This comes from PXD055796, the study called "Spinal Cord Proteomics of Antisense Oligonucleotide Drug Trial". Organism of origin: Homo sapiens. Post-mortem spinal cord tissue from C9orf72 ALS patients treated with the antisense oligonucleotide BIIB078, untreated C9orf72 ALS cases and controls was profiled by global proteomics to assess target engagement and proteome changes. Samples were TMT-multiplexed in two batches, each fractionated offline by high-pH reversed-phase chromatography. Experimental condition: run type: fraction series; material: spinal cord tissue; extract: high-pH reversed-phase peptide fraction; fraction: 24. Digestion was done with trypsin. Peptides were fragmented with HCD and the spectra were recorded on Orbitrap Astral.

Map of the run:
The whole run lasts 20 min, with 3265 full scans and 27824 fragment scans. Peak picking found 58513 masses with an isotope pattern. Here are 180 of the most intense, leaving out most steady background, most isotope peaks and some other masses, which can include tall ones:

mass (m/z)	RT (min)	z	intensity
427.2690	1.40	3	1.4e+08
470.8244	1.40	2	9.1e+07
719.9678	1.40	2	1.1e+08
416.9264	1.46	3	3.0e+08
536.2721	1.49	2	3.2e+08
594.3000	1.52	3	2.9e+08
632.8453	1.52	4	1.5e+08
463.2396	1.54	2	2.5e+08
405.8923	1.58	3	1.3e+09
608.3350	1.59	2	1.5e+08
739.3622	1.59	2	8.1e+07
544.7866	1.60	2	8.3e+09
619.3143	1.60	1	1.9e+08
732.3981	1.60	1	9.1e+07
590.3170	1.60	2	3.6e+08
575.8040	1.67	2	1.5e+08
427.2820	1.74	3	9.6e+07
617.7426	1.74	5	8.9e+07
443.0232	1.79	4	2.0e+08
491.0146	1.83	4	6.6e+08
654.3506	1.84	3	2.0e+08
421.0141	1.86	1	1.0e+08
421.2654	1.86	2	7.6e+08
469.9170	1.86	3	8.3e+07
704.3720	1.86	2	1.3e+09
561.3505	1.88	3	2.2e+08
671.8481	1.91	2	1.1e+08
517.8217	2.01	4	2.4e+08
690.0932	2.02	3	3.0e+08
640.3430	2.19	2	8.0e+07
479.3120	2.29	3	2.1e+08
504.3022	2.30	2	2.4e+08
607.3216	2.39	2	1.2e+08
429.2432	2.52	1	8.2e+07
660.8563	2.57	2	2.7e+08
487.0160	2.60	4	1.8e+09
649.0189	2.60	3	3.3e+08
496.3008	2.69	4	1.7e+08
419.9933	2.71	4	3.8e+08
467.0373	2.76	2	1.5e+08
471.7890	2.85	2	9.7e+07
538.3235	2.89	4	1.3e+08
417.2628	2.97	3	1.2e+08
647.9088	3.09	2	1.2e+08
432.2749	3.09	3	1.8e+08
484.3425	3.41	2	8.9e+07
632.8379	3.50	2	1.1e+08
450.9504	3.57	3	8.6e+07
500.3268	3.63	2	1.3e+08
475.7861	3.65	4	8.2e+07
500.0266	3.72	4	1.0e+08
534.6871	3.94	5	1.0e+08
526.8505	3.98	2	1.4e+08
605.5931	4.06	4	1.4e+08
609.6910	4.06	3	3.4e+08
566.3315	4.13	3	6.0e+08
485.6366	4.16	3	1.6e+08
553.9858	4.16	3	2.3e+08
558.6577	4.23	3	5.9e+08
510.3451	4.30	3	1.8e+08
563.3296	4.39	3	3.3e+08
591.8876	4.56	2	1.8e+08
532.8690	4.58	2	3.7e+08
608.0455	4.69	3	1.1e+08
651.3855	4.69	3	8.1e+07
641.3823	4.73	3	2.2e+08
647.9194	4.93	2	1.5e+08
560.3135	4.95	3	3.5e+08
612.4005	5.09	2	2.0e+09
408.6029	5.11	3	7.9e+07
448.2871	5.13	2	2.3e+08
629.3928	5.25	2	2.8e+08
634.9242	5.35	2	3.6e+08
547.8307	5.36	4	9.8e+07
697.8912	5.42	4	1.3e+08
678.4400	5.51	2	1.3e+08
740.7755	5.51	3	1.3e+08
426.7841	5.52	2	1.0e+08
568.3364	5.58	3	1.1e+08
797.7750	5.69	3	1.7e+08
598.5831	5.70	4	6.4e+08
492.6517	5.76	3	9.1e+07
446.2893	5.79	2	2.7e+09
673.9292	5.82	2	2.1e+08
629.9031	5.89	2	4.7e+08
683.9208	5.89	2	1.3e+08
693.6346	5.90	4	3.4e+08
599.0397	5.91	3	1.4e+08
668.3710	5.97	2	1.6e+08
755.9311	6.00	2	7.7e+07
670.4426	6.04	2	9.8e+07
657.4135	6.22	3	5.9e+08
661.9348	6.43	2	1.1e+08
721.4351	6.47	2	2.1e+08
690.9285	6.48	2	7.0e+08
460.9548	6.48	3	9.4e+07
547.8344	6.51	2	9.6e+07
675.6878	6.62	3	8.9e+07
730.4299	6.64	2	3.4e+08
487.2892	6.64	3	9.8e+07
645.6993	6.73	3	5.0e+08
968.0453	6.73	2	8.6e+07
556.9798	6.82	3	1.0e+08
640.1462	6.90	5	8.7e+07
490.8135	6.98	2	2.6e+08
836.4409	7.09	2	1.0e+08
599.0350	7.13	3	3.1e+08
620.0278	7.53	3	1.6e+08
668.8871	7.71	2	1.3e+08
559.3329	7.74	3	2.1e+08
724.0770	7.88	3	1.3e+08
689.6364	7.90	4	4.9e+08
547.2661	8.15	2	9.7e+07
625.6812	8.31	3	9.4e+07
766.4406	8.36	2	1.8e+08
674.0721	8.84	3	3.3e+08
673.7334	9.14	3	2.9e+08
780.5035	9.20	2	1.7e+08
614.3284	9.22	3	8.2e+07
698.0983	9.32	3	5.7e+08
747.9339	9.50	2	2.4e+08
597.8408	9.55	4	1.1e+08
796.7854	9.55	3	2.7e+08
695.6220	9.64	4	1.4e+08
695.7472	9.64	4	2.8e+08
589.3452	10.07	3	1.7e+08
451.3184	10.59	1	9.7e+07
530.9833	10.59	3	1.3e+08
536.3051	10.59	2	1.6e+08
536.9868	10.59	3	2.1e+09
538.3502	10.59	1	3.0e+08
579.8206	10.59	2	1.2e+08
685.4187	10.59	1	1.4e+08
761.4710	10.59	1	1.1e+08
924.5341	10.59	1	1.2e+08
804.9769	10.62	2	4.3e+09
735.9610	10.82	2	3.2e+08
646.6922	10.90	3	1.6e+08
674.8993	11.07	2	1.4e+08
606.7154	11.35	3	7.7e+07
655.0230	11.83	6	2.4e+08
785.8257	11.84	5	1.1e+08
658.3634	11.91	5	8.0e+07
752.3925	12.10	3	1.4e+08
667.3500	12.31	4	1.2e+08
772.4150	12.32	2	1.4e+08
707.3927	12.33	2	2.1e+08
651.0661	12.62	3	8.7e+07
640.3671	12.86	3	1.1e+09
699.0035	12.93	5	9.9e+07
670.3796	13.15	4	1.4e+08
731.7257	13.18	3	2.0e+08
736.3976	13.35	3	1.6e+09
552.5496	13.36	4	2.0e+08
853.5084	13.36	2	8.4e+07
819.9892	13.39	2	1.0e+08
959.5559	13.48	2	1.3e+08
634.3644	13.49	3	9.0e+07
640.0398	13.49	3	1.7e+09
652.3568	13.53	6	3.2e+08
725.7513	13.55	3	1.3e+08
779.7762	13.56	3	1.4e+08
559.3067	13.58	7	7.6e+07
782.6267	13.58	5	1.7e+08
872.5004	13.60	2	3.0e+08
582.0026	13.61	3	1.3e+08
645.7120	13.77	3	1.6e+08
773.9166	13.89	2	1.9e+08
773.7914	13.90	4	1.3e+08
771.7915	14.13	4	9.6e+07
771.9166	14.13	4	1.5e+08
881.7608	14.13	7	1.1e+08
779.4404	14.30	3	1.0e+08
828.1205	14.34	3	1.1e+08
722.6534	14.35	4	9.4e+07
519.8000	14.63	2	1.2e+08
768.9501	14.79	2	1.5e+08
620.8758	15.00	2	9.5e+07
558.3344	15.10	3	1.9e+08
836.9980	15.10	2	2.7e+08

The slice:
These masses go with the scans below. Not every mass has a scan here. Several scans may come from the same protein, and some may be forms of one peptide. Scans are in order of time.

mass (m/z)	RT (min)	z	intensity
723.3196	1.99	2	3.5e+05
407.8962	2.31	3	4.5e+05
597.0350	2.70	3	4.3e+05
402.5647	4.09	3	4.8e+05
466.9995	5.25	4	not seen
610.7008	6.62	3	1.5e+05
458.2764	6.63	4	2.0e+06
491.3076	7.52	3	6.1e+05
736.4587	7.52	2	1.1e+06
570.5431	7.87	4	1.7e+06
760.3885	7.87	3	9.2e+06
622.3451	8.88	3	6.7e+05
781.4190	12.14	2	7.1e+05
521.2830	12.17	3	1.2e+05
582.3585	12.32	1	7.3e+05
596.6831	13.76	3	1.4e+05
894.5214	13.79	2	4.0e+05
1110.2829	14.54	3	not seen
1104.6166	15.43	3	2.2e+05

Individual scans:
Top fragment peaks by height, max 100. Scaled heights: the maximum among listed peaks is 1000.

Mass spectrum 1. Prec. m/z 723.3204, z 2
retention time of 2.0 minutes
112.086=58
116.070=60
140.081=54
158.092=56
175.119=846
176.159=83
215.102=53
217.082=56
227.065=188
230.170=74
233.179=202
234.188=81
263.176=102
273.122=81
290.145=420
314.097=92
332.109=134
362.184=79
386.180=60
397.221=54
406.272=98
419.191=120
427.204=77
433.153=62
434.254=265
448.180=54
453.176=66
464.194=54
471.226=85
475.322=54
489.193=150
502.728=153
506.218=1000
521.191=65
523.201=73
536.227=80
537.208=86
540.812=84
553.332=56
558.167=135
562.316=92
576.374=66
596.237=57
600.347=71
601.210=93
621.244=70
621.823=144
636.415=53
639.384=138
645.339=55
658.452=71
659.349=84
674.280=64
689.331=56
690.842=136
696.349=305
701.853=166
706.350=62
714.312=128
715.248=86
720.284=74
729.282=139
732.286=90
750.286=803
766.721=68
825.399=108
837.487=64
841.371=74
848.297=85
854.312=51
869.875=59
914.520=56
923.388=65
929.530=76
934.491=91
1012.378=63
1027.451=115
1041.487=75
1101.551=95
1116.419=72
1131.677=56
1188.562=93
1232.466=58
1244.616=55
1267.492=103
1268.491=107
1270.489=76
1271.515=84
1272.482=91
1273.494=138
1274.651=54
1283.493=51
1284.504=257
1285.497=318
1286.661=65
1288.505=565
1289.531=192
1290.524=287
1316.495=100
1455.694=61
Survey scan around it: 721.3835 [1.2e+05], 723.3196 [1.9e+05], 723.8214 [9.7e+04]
Explained peaks: 175.119 is y1 +R, 290.145 is y2 +D, 419.191 is y3 +E, 506.218 is y4 +S, 621.244 is y5 +D, 750.286 is y6 +E, 1012.378 is y8 +FD, 434.254 is b1 +(tmtpro)-E, 696.349 is b3 +FD, 825.399 is b4 +E, 1027.451 is b6 +DS, 1271.515 is b8 +ED, 158.092 is y1-17, 489.193 is y4-17, 553.332 is a2, 714.312 is p-18^2+, 314.097 is internal EDS-18, 332.109 is internal EDS, 112.086 is imm. R-17
Putative peptide: (tmtpro)-EFDEDSEDR [99%]
Source protein: Septin-9 (SEPTIN9, Q9UHD8)

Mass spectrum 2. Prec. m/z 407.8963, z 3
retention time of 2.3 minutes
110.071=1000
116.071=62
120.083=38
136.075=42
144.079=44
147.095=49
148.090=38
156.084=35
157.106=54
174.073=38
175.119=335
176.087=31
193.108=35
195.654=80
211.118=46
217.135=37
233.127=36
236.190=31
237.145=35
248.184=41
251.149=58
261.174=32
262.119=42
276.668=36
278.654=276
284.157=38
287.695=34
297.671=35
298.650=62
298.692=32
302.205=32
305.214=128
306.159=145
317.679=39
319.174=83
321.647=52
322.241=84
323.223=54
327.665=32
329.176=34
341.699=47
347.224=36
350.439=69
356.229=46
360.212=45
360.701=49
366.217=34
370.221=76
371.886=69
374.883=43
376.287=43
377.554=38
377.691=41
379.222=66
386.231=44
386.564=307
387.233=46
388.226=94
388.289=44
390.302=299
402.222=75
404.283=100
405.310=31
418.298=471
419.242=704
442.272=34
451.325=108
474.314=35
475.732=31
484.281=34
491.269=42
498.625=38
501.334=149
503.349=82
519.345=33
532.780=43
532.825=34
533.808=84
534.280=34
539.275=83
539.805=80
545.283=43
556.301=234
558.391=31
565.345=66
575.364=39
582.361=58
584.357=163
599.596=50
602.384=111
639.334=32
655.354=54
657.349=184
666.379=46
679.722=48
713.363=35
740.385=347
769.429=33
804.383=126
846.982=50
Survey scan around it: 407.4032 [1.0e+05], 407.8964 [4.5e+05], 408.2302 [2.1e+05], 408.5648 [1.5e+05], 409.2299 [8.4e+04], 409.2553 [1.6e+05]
Explained peaks: 175.119 is y1 +R, 306.159 is y2 +M, 419.242 is y3 +L, 556.301 is y4 +H, 278.654 is y4^2+, 657.349 is y5 +T, 329.176 is y5^2+, 804.383 is y6 +M(ox), 418.298 is b1 +(tmtpro)-I, 666.379 is b3 +M(ox)T, 402.222 is b4^2+ +H, 157.106 is y1-18, 539.275 is y4-17, 639.334 is y5-18, 740.385 is y6-64, 501.334 is b2-64, 602.384 is b3-64, 390.302 is a1, 386.564 is p-64^3+, 251.149 is internal HL, 110.071 is imm. H, 305.214 is whole tag
Putative peptide: (tmtpro)-IM(ox)THLMR [99%]
Source protein: Mitogen-activated protein kinase kinase kinase 7 (MAP3K7, O43318)

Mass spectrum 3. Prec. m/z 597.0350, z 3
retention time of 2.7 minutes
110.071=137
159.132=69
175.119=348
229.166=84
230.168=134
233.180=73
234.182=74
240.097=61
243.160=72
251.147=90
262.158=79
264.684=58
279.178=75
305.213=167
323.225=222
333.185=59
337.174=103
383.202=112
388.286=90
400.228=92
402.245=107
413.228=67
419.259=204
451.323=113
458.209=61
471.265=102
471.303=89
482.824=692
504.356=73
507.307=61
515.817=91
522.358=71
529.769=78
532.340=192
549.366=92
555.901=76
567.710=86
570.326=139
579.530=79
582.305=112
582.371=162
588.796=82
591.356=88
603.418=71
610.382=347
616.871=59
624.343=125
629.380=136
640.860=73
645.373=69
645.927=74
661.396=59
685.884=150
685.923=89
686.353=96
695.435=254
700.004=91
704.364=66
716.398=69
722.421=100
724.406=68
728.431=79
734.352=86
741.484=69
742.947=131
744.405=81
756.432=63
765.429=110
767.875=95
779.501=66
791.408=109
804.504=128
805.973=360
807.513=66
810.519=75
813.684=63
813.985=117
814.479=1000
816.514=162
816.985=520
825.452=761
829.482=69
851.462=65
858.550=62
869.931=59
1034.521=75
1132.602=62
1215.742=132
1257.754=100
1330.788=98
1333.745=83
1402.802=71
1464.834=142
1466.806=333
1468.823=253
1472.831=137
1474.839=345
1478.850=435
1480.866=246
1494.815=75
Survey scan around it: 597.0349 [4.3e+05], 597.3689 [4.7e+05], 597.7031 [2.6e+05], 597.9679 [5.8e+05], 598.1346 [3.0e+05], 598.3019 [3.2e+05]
Explained peaks: 175.119 is y1 +R, 400.228 is y3 +PQ, 471.265 is y4 +A, 570.326 is y5 +V, 825.452 is y8 +PSA, 413.228 is y8^2+, 1257.754 is y9 +K(tmtpro), 629.380 is y9^2+, 685.923 is y10^2+ +L, 419.259 is b1 +(tmtpro)-N, 532.340 is b2 +L, 482.824 is b3^2+ +K(tmtpro), 610.382 is b6^2+ +PSA, 695.435 is b8^2+ +VA, 383.202 is y3-17, 624.343 is y6-17, 591.356 is p-17^3+, 305.213 is whole tag
Putative peptide: (tmtpro)-NLK(tmtpro)PSAVAPQR [99%]
Source protein: Exportin-6 (XPO6, Q96QU8)

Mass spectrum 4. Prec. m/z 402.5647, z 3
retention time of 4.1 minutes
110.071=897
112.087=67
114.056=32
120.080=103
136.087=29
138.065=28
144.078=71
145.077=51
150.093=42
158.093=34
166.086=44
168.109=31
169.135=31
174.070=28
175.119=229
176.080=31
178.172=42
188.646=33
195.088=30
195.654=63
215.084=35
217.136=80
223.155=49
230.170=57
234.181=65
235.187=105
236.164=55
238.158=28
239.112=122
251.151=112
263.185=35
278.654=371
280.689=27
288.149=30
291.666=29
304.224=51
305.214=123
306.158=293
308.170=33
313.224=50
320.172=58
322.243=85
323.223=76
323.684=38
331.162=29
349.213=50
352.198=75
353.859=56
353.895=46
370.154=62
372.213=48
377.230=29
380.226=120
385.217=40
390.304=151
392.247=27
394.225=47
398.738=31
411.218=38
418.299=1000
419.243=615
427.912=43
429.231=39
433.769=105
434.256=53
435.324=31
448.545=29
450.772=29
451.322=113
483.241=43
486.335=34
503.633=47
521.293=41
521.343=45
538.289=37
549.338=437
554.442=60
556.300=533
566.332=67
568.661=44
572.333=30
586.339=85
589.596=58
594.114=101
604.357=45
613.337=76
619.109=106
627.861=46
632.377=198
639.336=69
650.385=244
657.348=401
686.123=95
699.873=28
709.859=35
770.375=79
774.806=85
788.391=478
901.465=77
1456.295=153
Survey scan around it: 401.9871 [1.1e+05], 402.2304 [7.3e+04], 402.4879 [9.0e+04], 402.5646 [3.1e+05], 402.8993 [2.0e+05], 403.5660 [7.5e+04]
Relative to scan 2, the neutral mass is about 15.99 Da lighter. Shared peaks include scan 2's b1, y1, y2, y3, y4, y4^2+ and y5. Shifted by that mass, divided by the ion's charge: that scan's b3 to 650.385, b4^2+ to 394.225, y6 to 788.391.
Explained peaks: 175.119 is y1 +R, 306.158 is y2 +M, 419.243 is y3 +L, 556.300 is y4 +H, 278.654 is y4^2+, 657.348 is y5 +T, 788.391 is y6 +M, 418.299 is b1 +(tmtpro)-I, 549.338 is b2 +M, 650.385 is b3 +T, 394.225 is b4^2+ +H, 450.772 is b5^2+ +L, 158.093 is y1-17, 288.149 is y2-18, 538.289 is y4-18, 639.336 is y5-18, 320.172 is y5-18^2+, 770.375 is y6-18, 632.377 is b3-18, 385.217 is b4-18^2+, 390.304 is a1, 521.343 is a2, 223.155 is internal HL-28, 239.112 is internal TH, 251.151 is internal HL, 352.198 is internal THL, 370.154 is internal MTH, 483.241 is internal MTHL, 110.071 is imm. H, 112.087 is imm. R-17, 305.214 is whole tag
Putative peptide: (tmtpro)-IMTHLMR [99%]
Source protein: Mitogen-activated protein kinase kinase kinase 7 (MAP3K7, O43318)

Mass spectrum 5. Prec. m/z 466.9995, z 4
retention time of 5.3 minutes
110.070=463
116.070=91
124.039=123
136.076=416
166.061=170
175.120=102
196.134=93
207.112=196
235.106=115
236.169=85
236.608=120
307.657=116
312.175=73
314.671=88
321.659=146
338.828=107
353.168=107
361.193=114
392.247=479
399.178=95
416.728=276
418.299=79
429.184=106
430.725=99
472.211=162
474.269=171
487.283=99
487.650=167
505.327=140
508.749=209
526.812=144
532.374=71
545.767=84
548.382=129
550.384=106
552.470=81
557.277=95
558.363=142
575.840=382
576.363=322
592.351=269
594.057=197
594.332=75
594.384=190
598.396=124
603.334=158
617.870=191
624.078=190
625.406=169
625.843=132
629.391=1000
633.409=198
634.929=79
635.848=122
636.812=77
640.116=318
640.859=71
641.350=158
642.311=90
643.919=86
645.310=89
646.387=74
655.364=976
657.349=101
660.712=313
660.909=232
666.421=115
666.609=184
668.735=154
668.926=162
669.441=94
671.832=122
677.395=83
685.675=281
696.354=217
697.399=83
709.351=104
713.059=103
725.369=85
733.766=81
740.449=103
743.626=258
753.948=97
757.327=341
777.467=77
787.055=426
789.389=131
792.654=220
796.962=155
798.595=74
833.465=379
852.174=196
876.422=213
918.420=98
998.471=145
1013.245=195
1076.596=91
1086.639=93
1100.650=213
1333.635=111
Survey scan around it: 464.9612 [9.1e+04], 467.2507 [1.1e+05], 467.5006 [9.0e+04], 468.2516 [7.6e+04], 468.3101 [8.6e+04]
Explained peaks: 175.120 is y1 +R, 312.175 is y2 +H, 472.211 is y3 +C(cam), 236.608 is y3^2+, 642.311 is y5 +GI, 321.659 is y5^2+, 789.389 is y6 +F, 876.422 is y7 +S, 645.310 is y10^2+ +YIH, 392.247 is b1 +(tmtpro)-S, 505.327 is b2 +L, 576.363 is b3 +A, 1076.596 is b7, 640.859 is b9^2+ +FG, 697.399 is b10^2+ +I, 636.812 is y10-17^2+, 671.832 is y11-18^2+, 558.363 is b3-18, 603.334 is b8-18^2+, 548.382 is a3, 429.184 is internal HSFG, 110.070 is imm. H, 136.076 is imm. Y
Putative peptide: (tmtpro)-SLAYIHSFGIC(cam)HR [99%]
Source protein: Glycogen synthase kinase-3 beta (GSK3B, P49841)

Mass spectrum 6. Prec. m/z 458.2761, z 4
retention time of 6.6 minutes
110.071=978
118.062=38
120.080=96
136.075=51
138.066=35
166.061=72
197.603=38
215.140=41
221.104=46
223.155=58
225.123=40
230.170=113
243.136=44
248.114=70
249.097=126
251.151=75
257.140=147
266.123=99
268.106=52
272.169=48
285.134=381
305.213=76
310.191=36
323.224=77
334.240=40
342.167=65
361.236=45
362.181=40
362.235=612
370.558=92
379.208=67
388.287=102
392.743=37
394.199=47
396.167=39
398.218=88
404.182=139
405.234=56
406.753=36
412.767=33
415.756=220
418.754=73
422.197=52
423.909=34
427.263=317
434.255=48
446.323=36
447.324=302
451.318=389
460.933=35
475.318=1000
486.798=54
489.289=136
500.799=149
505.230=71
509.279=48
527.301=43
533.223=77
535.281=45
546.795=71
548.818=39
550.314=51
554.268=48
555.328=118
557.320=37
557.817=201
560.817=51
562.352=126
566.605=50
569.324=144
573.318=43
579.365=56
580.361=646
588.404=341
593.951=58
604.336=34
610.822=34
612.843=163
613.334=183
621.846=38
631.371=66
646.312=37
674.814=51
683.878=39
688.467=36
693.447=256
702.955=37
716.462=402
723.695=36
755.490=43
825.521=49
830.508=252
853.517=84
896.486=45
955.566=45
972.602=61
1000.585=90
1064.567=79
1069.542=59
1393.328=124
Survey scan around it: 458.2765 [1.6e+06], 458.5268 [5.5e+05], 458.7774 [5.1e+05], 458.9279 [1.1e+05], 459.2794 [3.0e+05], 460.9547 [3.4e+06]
Explained peaks: 451.318 is y1 +K(tmtpro), 580.361 is y2 +E, 693.447 is y3 +I, 830.508 is y4 +H, 415.756 is y4^2+, 489.289 is y5^2+ +F, 557.817 is y6^2+ +H, 621.846 is y7^2+ +Q, 362.235 is b1 +(tmtpro)-G, 475.318 is b2 +I, 588.404 is b3 +L, 716.462 is b4 +Q, 853.517 is b5 +H, 427.263 is b5^2+, 1000.585 is b6 +F, 500.799 is b6^2+, 569.324 is b7^2+ +H, 562.352 is y2-18, 406.753 is y4-18^2+, 548.818 is y6-18^2+, 612.843 is y7-18^2+, 613.334 is y7-17^2+, 418.754 is b5-17^2+, 560.817 is b7-17^2+, 334.240 is a1, 447.324 is a2, 688.467 is a4, 825.521 is a5, 223.155 is internal HI-28, 251.151 is internal HI, 257.140 is internal HF-28, 266.123 is internal QH, 285.134 is internal HF, 379.208 is internal LQH, 398.218 is internal FHI, 110.071 is imm. H, 120.080 is imm. F, 305.213 is whole tag
Putative peptide: (tmtpro)-GILQHFHIEK(tmtpro) [99%]
Source protein: Chordin-like protein 1 (CHRDL1, Q9BU40)

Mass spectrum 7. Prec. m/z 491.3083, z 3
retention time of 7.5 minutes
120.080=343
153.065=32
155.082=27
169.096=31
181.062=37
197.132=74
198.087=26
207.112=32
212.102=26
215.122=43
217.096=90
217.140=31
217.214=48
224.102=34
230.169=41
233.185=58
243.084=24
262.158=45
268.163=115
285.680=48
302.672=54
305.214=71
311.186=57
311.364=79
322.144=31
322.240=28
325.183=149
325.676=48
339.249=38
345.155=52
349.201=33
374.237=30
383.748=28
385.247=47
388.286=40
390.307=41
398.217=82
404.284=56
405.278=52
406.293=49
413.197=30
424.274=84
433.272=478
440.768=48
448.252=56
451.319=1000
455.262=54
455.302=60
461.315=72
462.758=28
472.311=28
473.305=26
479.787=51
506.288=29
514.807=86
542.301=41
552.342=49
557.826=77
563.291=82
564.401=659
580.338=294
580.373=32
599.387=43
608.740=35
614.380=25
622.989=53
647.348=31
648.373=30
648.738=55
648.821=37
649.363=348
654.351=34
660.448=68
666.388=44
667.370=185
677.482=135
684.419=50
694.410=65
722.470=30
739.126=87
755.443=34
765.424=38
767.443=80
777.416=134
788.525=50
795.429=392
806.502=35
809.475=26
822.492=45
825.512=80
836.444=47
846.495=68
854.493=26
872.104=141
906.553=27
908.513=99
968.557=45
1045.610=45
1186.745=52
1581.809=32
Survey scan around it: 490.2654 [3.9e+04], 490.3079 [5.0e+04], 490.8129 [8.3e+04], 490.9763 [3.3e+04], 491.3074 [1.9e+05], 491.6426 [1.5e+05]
Explained peaks: 451.319 is y1 +K(tmtpro), 564.401 is y2 +L, 677.482 is y3 +I, 339.249 is y3^2+, 433.272 is b1 +(tmtpro)-Q, 580.338 is b2 +F, 667.370 is b3 +S, 795.429 is b4 +Q, 908.513 is b5 +I, 788.525 is y4-17, 649.363 is b3-18, 777.416 is b4-18, 405.278 is a1, 552.342 is a2, 120.080 is imm. F, 305.214 is whole tag
Putative peptide: (tmtpro)-QFSQILK(tmtpro) [95%]
Source protein: 1,4-alpha-glucan-branching enzyme (GBE1, Q04446)

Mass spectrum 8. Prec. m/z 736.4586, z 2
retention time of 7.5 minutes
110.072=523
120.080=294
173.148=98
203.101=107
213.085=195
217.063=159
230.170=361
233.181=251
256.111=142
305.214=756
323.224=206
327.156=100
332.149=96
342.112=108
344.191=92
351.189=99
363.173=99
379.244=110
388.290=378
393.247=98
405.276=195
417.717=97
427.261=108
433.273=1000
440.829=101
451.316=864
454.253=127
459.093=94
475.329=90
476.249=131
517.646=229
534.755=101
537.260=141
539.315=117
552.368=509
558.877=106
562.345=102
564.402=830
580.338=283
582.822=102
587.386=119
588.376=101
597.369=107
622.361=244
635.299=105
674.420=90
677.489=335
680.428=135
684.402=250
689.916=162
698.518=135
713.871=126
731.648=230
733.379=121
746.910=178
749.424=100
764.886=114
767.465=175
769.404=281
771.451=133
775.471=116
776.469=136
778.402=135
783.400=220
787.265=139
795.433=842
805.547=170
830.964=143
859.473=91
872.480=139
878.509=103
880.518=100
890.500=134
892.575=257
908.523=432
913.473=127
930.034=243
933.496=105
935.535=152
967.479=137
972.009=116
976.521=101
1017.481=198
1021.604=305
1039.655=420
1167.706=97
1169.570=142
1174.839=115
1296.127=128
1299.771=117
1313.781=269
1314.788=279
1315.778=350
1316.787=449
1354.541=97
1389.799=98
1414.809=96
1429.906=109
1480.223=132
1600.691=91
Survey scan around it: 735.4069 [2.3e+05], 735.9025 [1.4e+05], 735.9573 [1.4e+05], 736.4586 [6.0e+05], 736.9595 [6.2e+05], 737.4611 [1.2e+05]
Same neutral mass as scan 7, in a different charge state and at about the same time. The peaks in common include that scan's b1, b2, b4, b5, y1, y2 and y3.
Explained peaks: 451.316 is y1 +K(tmtpro), 564.402 is y2 +L, 677.489 is y3 +I, 805.547 is y4 +Q, 892.575 is y5 +S, 1039.655 is y6 +F, 433.273 is b1 +(tmtpro)-Q, 580.338 is b2 +F, 795.433 is b4 +SQ, 908.523 is b5 +I, 1021.604 is b6 +L, 778.402 is b4-17, 890.500 is b5-18, 405.276 is a1, 880.518 is a5, 476.249 is internal FSQI, 120.080 is imm. F, 305.214 is whole tag
Putative peptide: (tmtpro)-QFSQILK(tmtpro) [99%]
Source protein: 1,4-alpha-glucan-branching enzyme (GBE1, Q04446)

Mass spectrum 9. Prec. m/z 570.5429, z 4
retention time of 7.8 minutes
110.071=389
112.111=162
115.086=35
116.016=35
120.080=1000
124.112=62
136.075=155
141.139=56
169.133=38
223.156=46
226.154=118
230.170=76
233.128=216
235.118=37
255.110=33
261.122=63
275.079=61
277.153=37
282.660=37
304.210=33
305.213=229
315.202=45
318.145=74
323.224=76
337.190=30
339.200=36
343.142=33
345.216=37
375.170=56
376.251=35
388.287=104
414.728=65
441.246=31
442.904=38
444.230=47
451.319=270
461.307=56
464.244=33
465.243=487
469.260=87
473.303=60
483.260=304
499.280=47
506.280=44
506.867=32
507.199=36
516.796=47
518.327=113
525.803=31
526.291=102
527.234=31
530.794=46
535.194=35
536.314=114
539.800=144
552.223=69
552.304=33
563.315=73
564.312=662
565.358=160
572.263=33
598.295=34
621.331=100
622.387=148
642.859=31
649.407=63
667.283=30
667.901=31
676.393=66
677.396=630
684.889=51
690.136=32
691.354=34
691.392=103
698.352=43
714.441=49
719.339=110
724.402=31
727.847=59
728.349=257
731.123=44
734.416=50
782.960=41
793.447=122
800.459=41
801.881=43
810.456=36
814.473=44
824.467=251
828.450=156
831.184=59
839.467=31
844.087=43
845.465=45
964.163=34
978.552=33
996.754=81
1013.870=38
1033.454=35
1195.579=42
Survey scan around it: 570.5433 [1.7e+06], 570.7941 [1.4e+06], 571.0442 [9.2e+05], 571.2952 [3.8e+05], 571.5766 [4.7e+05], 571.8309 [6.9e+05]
Explained peaks: 451.319 is y1 +K(tmtpro), 565.358 is y2 +N, 622.387 is y3 +G, 793.447 is y5 +GN, 1195.579 is y9, 598.295 is y9^2+, 728.349 is y11^2+ +PY, 801.881 is y12^2+ +F, 465.243 is b1 +(tmtpro)-C(cam), 564.312 is b2 +V, 677.396 is b3 +L, 824.467 is b4 +F, 536.314 is a2, 649.407 is a3, 233.128 is internal PY-28, 261.122 is internal PY, 275.079 is internal GGC(cam), 318.145 is internal PYG, 535.194 is internal PYGGC(cam), 120.080 is imm. F, 136.075 is imm. Y, 305.213 is whole tag
Putative peptide: (tmtpro)-C(cam)VLFPYGGC(cam)QGNGNK(tmtpro) [99%]
Source protein: Protein AMBP (AMBP, P02760)

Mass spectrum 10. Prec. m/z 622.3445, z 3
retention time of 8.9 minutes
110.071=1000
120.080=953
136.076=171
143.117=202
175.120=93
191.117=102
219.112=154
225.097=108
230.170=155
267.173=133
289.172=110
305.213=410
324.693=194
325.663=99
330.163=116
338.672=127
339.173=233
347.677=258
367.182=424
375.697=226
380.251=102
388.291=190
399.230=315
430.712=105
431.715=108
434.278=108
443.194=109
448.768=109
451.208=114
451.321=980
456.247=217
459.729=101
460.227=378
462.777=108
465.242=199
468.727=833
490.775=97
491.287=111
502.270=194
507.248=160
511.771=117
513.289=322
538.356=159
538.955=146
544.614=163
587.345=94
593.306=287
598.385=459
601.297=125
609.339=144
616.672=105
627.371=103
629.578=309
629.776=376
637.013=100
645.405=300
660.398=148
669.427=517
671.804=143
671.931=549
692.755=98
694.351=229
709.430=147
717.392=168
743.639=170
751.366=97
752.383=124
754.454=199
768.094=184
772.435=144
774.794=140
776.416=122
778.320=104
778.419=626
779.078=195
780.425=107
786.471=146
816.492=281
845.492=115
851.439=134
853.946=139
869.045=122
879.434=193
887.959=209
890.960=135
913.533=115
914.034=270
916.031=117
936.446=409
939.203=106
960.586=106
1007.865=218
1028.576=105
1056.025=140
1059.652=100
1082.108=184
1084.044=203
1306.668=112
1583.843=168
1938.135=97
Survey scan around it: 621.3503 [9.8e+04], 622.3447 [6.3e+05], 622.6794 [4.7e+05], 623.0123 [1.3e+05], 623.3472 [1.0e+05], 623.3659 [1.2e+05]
Explained peaks: 451.321 is y1 +K(tmtpro), 598.385 is y2 +F, 669.427 is y3 +A, 816.492 is y4 +F, 465.242 is b1 +(tmtpro)-C(cam), 593.306 is b2 +Q, 694.351 is b3 +T, 751.366 is b4 +G, 879.434 is b5 +Q, 936.446 is b6 +G, 851.439 is a5, 616.672 is p-17^3+, 120.080 is imm. F, 305.213 is whole tag
Putative peptide: (tmtpro)-C(cam)QTGQGIFAFK(tmtpro) [99%]
Source protein: Fibroblast growth factor receptor substrate 2 (FRS2, Q8WU20) (or a close relative)

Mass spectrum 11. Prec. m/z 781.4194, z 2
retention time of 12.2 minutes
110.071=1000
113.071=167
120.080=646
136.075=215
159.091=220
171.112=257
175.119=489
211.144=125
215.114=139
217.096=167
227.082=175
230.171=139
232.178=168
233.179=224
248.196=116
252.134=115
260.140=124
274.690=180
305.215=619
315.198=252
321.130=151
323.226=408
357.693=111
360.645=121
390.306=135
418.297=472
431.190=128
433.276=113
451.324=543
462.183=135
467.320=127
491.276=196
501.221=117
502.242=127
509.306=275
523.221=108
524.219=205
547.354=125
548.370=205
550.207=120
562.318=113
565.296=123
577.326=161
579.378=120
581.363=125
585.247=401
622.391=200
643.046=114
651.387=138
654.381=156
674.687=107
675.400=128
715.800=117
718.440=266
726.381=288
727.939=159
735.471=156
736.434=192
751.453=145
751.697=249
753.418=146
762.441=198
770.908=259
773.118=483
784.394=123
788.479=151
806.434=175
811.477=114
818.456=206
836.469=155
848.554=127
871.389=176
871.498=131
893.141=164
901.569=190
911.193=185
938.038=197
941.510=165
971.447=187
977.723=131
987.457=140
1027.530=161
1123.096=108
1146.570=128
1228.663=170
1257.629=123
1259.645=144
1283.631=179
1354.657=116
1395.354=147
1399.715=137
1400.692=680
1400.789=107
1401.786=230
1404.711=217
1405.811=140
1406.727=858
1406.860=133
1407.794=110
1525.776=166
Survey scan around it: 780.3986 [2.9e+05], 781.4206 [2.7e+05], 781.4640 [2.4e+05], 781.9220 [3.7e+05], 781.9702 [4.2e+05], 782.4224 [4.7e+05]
Explained peaks: 175.119 is y1 +R, 585.247 is y4 +SYC(cam), 509.306 is b2 +(tmtpro)-FG, 622.391 is b3 +L, 735.471 is b4 +L, 848.554 is b5 +L, 120.080 is imm. F, 136.075 is imm. Y, 305.215 is whole tag
Putative peptide: (tmtpro)-FGLLLESYC(cam)R [90%]
Source protein: Phosphatidylinositol 4,5-bisphosphate 3-kinase catalytic subunit alpha isoform (PIK3CA, P42336)

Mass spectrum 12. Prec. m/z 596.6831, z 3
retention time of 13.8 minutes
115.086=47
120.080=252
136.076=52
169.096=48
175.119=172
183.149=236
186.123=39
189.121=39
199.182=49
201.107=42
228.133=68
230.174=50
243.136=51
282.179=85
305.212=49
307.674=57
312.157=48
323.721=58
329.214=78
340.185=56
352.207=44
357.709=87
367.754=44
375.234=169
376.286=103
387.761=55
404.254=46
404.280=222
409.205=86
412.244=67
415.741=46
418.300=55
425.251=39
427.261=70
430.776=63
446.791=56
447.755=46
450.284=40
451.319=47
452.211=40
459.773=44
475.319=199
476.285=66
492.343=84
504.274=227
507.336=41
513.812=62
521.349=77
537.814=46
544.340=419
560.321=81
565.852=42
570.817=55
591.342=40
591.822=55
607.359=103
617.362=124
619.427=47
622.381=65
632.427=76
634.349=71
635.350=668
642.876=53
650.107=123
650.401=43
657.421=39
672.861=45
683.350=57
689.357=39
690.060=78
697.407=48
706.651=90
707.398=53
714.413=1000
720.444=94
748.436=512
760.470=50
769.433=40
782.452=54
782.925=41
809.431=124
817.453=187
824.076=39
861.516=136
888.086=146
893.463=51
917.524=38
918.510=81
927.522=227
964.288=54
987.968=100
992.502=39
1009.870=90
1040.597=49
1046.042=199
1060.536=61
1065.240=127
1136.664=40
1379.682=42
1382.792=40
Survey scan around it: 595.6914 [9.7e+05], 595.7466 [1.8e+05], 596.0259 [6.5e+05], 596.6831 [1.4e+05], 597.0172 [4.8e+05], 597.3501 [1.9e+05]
Explained peaks: 175.119 is y1 +R, 375.234 is y3 +SL, 504.274 is y4 +E, 617.362 is y5 +I, 714.413 is y6 +P, 357.709 is y6^2+, 927.522 is y8 +NV, 1040.597 is y9 +L, 404.280 is b1 +(tmtpro)-V, 475.319 is b2 +A, 635.350 is b3 +C(cam), 748.436 is b4 +L, 861.516 is b5 +L, 1136.664 is y10-17, 376.286 is a1, 607.359 is a3, 228.133 is internal LN, 243.136 is internal IE, 340.185 is internal PIE, 305.212 is whole tag
Putative peptide: (tmtpro)-VAC(cam)LLNVPIESLR [99%]
Source protein: Probable E3 ubiquitin-protein ligase HECTD4 (HECTD4, Q9Y4D8)

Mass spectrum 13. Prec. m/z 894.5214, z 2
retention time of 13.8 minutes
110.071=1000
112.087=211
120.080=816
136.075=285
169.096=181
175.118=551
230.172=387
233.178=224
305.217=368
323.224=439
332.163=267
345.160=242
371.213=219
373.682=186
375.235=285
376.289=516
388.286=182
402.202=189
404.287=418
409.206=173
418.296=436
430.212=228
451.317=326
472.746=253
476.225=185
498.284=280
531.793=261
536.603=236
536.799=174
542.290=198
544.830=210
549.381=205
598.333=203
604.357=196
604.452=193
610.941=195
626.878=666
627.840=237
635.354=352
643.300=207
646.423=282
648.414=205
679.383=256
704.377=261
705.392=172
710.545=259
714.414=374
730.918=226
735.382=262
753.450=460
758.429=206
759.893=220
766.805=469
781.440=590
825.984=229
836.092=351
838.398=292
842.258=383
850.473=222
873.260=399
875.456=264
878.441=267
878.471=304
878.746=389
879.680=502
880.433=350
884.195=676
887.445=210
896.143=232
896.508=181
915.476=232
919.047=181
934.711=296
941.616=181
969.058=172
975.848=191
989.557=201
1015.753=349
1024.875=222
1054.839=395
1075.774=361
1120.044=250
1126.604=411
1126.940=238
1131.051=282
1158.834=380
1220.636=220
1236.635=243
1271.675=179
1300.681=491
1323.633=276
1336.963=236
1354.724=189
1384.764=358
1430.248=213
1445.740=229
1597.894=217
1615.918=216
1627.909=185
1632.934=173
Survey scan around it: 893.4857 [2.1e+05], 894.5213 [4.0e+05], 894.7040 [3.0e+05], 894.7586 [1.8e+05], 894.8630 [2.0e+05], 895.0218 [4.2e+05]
The same neutral mass as scan 12, in a different charge state and at about the same time. The peaks in common include that scan's b1, b3, y1, y3 and y6.
Explained peaks: 175.118 is y1 +R, 375.235 is y3 +SL, 714.414 is y6 +PIE, 1384.764 is y12, 404.287 is b1 +(tmtpro)-V, 635.354 is b3 +AC(cam), 376.289 is a1, 112.087 is imm. R-17, 305.217 is whole tag
Putative peptide: (tmtpro)-VAC(cam)LLNVPIESLR [90%]
Source protein: Probable E3 ubiquitin-protein ligase HECTD4 (HECTD4, Q9Y4D8)

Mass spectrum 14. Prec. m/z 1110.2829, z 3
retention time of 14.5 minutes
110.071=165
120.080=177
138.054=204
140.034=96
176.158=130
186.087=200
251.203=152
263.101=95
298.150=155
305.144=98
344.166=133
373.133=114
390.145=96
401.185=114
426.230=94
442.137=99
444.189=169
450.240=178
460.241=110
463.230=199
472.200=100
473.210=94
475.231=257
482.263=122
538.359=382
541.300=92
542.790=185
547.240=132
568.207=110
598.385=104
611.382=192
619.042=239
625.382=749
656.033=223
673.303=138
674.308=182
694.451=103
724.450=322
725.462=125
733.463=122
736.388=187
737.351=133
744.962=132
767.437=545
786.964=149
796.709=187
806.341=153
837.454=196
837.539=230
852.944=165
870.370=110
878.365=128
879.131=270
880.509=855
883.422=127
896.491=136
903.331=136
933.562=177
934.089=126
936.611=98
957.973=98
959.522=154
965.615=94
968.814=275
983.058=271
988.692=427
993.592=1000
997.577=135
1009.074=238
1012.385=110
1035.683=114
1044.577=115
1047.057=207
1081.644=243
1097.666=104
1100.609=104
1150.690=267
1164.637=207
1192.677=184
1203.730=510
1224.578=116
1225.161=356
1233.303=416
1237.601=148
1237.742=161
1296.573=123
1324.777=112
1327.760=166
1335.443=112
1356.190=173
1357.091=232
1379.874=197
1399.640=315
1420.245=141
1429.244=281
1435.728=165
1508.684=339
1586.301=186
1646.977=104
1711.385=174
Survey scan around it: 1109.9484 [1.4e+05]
Explained peaks: 538.359 is y2 +SK(tmtpro), 625.382 is y3 +S, 724.450 is y4 +V, 837.539 is y5 +I, 936.611 is y6 +V, 1035.683 is y7 +V, 1150.690 is y8 +D, 1237.742 is y9 +S, 1324.777 is y10 +S, 767.437 is b4, 880.509 is b5 +I, 993.592 is b6 +L, 1203.730 is b8 +PL, 344.166 is internal PVM(ox), 390.145 is internal M(ox)GGQ, 401.185 is internal PVM(ox)G
Putative peptide: (tmtpro)-YGIEILPLPVM(ox)GGQSQSSDVVIVSSK(tmtpro) picked at isotope +1 [90%]; or (tmtpro)-YGIEILPLP(ox)VMGGQSQSSDVVIVSSK(tmtpro) picked at isotope +1 [10%]
The site of the modification is ambiguous.
Source protein: Isoform 2 of Protein OS-9 (OS9, Q13438-2) (or a close relative)

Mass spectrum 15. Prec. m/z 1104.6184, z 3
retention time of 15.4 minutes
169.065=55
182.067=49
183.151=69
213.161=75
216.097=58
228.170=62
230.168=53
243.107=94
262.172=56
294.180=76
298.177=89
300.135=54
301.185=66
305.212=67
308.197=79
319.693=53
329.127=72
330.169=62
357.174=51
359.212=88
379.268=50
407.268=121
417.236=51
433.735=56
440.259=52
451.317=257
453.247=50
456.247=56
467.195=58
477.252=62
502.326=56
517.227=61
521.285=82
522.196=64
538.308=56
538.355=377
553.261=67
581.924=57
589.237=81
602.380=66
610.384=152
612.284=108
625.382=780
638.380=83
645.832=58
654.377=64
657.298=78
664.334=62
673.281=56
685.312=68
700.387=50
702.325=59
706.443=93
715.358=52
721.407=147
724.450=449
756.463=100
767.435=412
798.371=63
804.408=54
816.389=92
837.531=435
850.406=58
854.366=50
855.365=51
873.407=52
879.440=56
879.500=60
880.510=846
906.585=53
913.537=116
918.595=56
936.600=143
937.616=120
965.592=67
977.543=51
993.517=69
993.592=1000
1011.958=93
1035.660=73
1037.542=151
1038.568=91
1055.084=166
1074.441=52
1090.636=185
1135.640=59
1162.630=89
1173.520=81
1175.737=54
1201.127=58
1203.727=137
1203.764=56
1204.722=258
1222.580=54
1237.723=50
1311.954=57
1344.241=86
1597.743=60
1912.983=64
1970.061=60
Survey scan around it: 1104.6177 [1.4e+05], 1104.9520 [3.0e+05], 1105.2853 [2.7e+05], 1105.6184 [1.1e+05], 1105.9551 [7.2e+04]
Explained peaks: 451.317 is y1 +K(tmtpro), 538.355 is y2 +S, 625.382 is y3 +S, 724.450 is y4 +V, 837.531 is y5 +I, 936.600 is y6 +V, 1035.660 is y7 +V, 1237.723 is y9 +SD, 1912.983 is y16, 638.380 is b3 +(tmtpro)-YGI, 880.510 is b5 +EI, 993.592 is b6 +L, 1090.636 is b7 +P, 1203.727 is b8 +L, 706.443 is y4-18, 918.595 is y6-18, 654.377 is y10-17^2+, 1970.061 is b16-18, 610.384 is a3, 965.592 is a6, 1175.737 is a8, 213.161 is internal VI, 216.097 is internal QS, 243.107 is internal GGQ, 308.197 is internal PLP, 305.212 is whole tag
Putative peptide: (tmtpro)-YGIEILPLPVMGGQSQSSDVVIVSSK(tmtpro) [99%]
Source protein: Isoform 2 of Protein OS-9 (OS9, Q13438-2) (or a close relative)

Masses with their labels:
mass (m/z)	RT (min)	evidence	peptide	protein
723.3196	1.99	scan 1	(tmtpro)-EFDEDSEDR	SEPTIN9
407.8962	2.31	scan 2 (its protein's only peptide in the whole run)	(tmtpro)-IM(ox)THLMR	MAP3K7 (rests on one peptide)
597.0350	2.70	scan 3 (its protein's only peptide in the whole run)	(tmtpro)-NLK(tmtpro)PSAVAPQR	XPO6 (rests on one peptide)
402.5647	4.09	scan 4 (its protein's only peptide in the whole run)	(tmtpro)-IMTHLMR	MAP3K7 (rests on one peptide)
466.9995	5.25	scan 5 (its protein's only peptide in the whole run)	(tmtpro)-SLAYIHSFGIC(cam)HR	GSK3B (rests on one peptide)
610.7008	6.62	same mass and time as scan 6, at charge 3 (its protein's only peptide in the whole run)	(tmtpro)-GILQHFHIEK(tmtpro)	CHRDL1 (rests on one peptide)
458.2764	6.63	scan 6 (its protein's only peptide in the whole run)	(tmtpro)-GILQHFHIEK(tmtpro)	CHRDL1 (rests on one peptide)
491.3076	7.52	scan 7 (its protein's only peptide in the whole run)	(tmtpro)-QFSQILK(tmtpro)	GBE1 (rests on one peptide)
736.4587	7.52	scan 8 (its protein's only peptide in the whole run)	(tmtpro)-QFSQILK(tmtpro)	GBE1 (rests on one peptide)
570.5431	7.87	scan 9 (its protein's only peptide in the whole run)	(tmtpro)-C(cam)VLFPYGGC(cam)QGNGNK(tmtpro)	AMBP (rests on one peptide)
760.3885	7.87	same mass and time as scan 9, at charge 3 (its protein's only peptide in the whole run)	(tmtpro)-C(cam)VLFPYGGC(cam)QGNGNK(tmtpro)	AMBP (rests on one peptide)
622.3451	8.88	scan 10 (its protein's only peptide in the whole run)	(tmtpro)-C(cam)QTGQGIFAFK(tmtpro)	FRS2 (or a close relative) (rests on one peptide)
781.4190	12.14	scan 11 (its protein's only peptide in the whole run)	(tmtpro)-FGLLLESYC(cam)R	PIK3CA (rests on one peptide)
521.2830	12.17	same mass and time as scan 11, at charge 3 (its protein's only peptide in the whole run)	(tmtpro)-FGLLLESYC(cam)R	PIK3CA (rests on one peptide)
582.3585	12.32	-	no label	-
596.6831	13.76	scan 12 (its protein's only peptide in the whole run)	(tmtpro)-VAC(cam)LLNVPIESLR	HECTD4 (rests on one peptide)
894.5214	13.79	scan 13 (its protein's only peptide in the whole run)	(tmtpro)-VAC(cam)LLNVPIESLR	HECTD4 (rests on one peptide)
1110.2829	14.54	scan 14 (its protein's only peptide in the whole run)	(tmtpro)-YGIEILPLPVM(ox)GGQSQSSDVVIVSSK(tmtpro) picked at isotope +1 (site uncertain)	OS9 (or a close relative) (rests on one peptide)
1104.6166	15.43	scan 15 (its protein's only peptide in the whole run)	(tmtpro)-YGIEILPLPVMGGQSQSSDVVIVSSK(tmtpro)	OS9 (or a close relative) (rests on one peptide)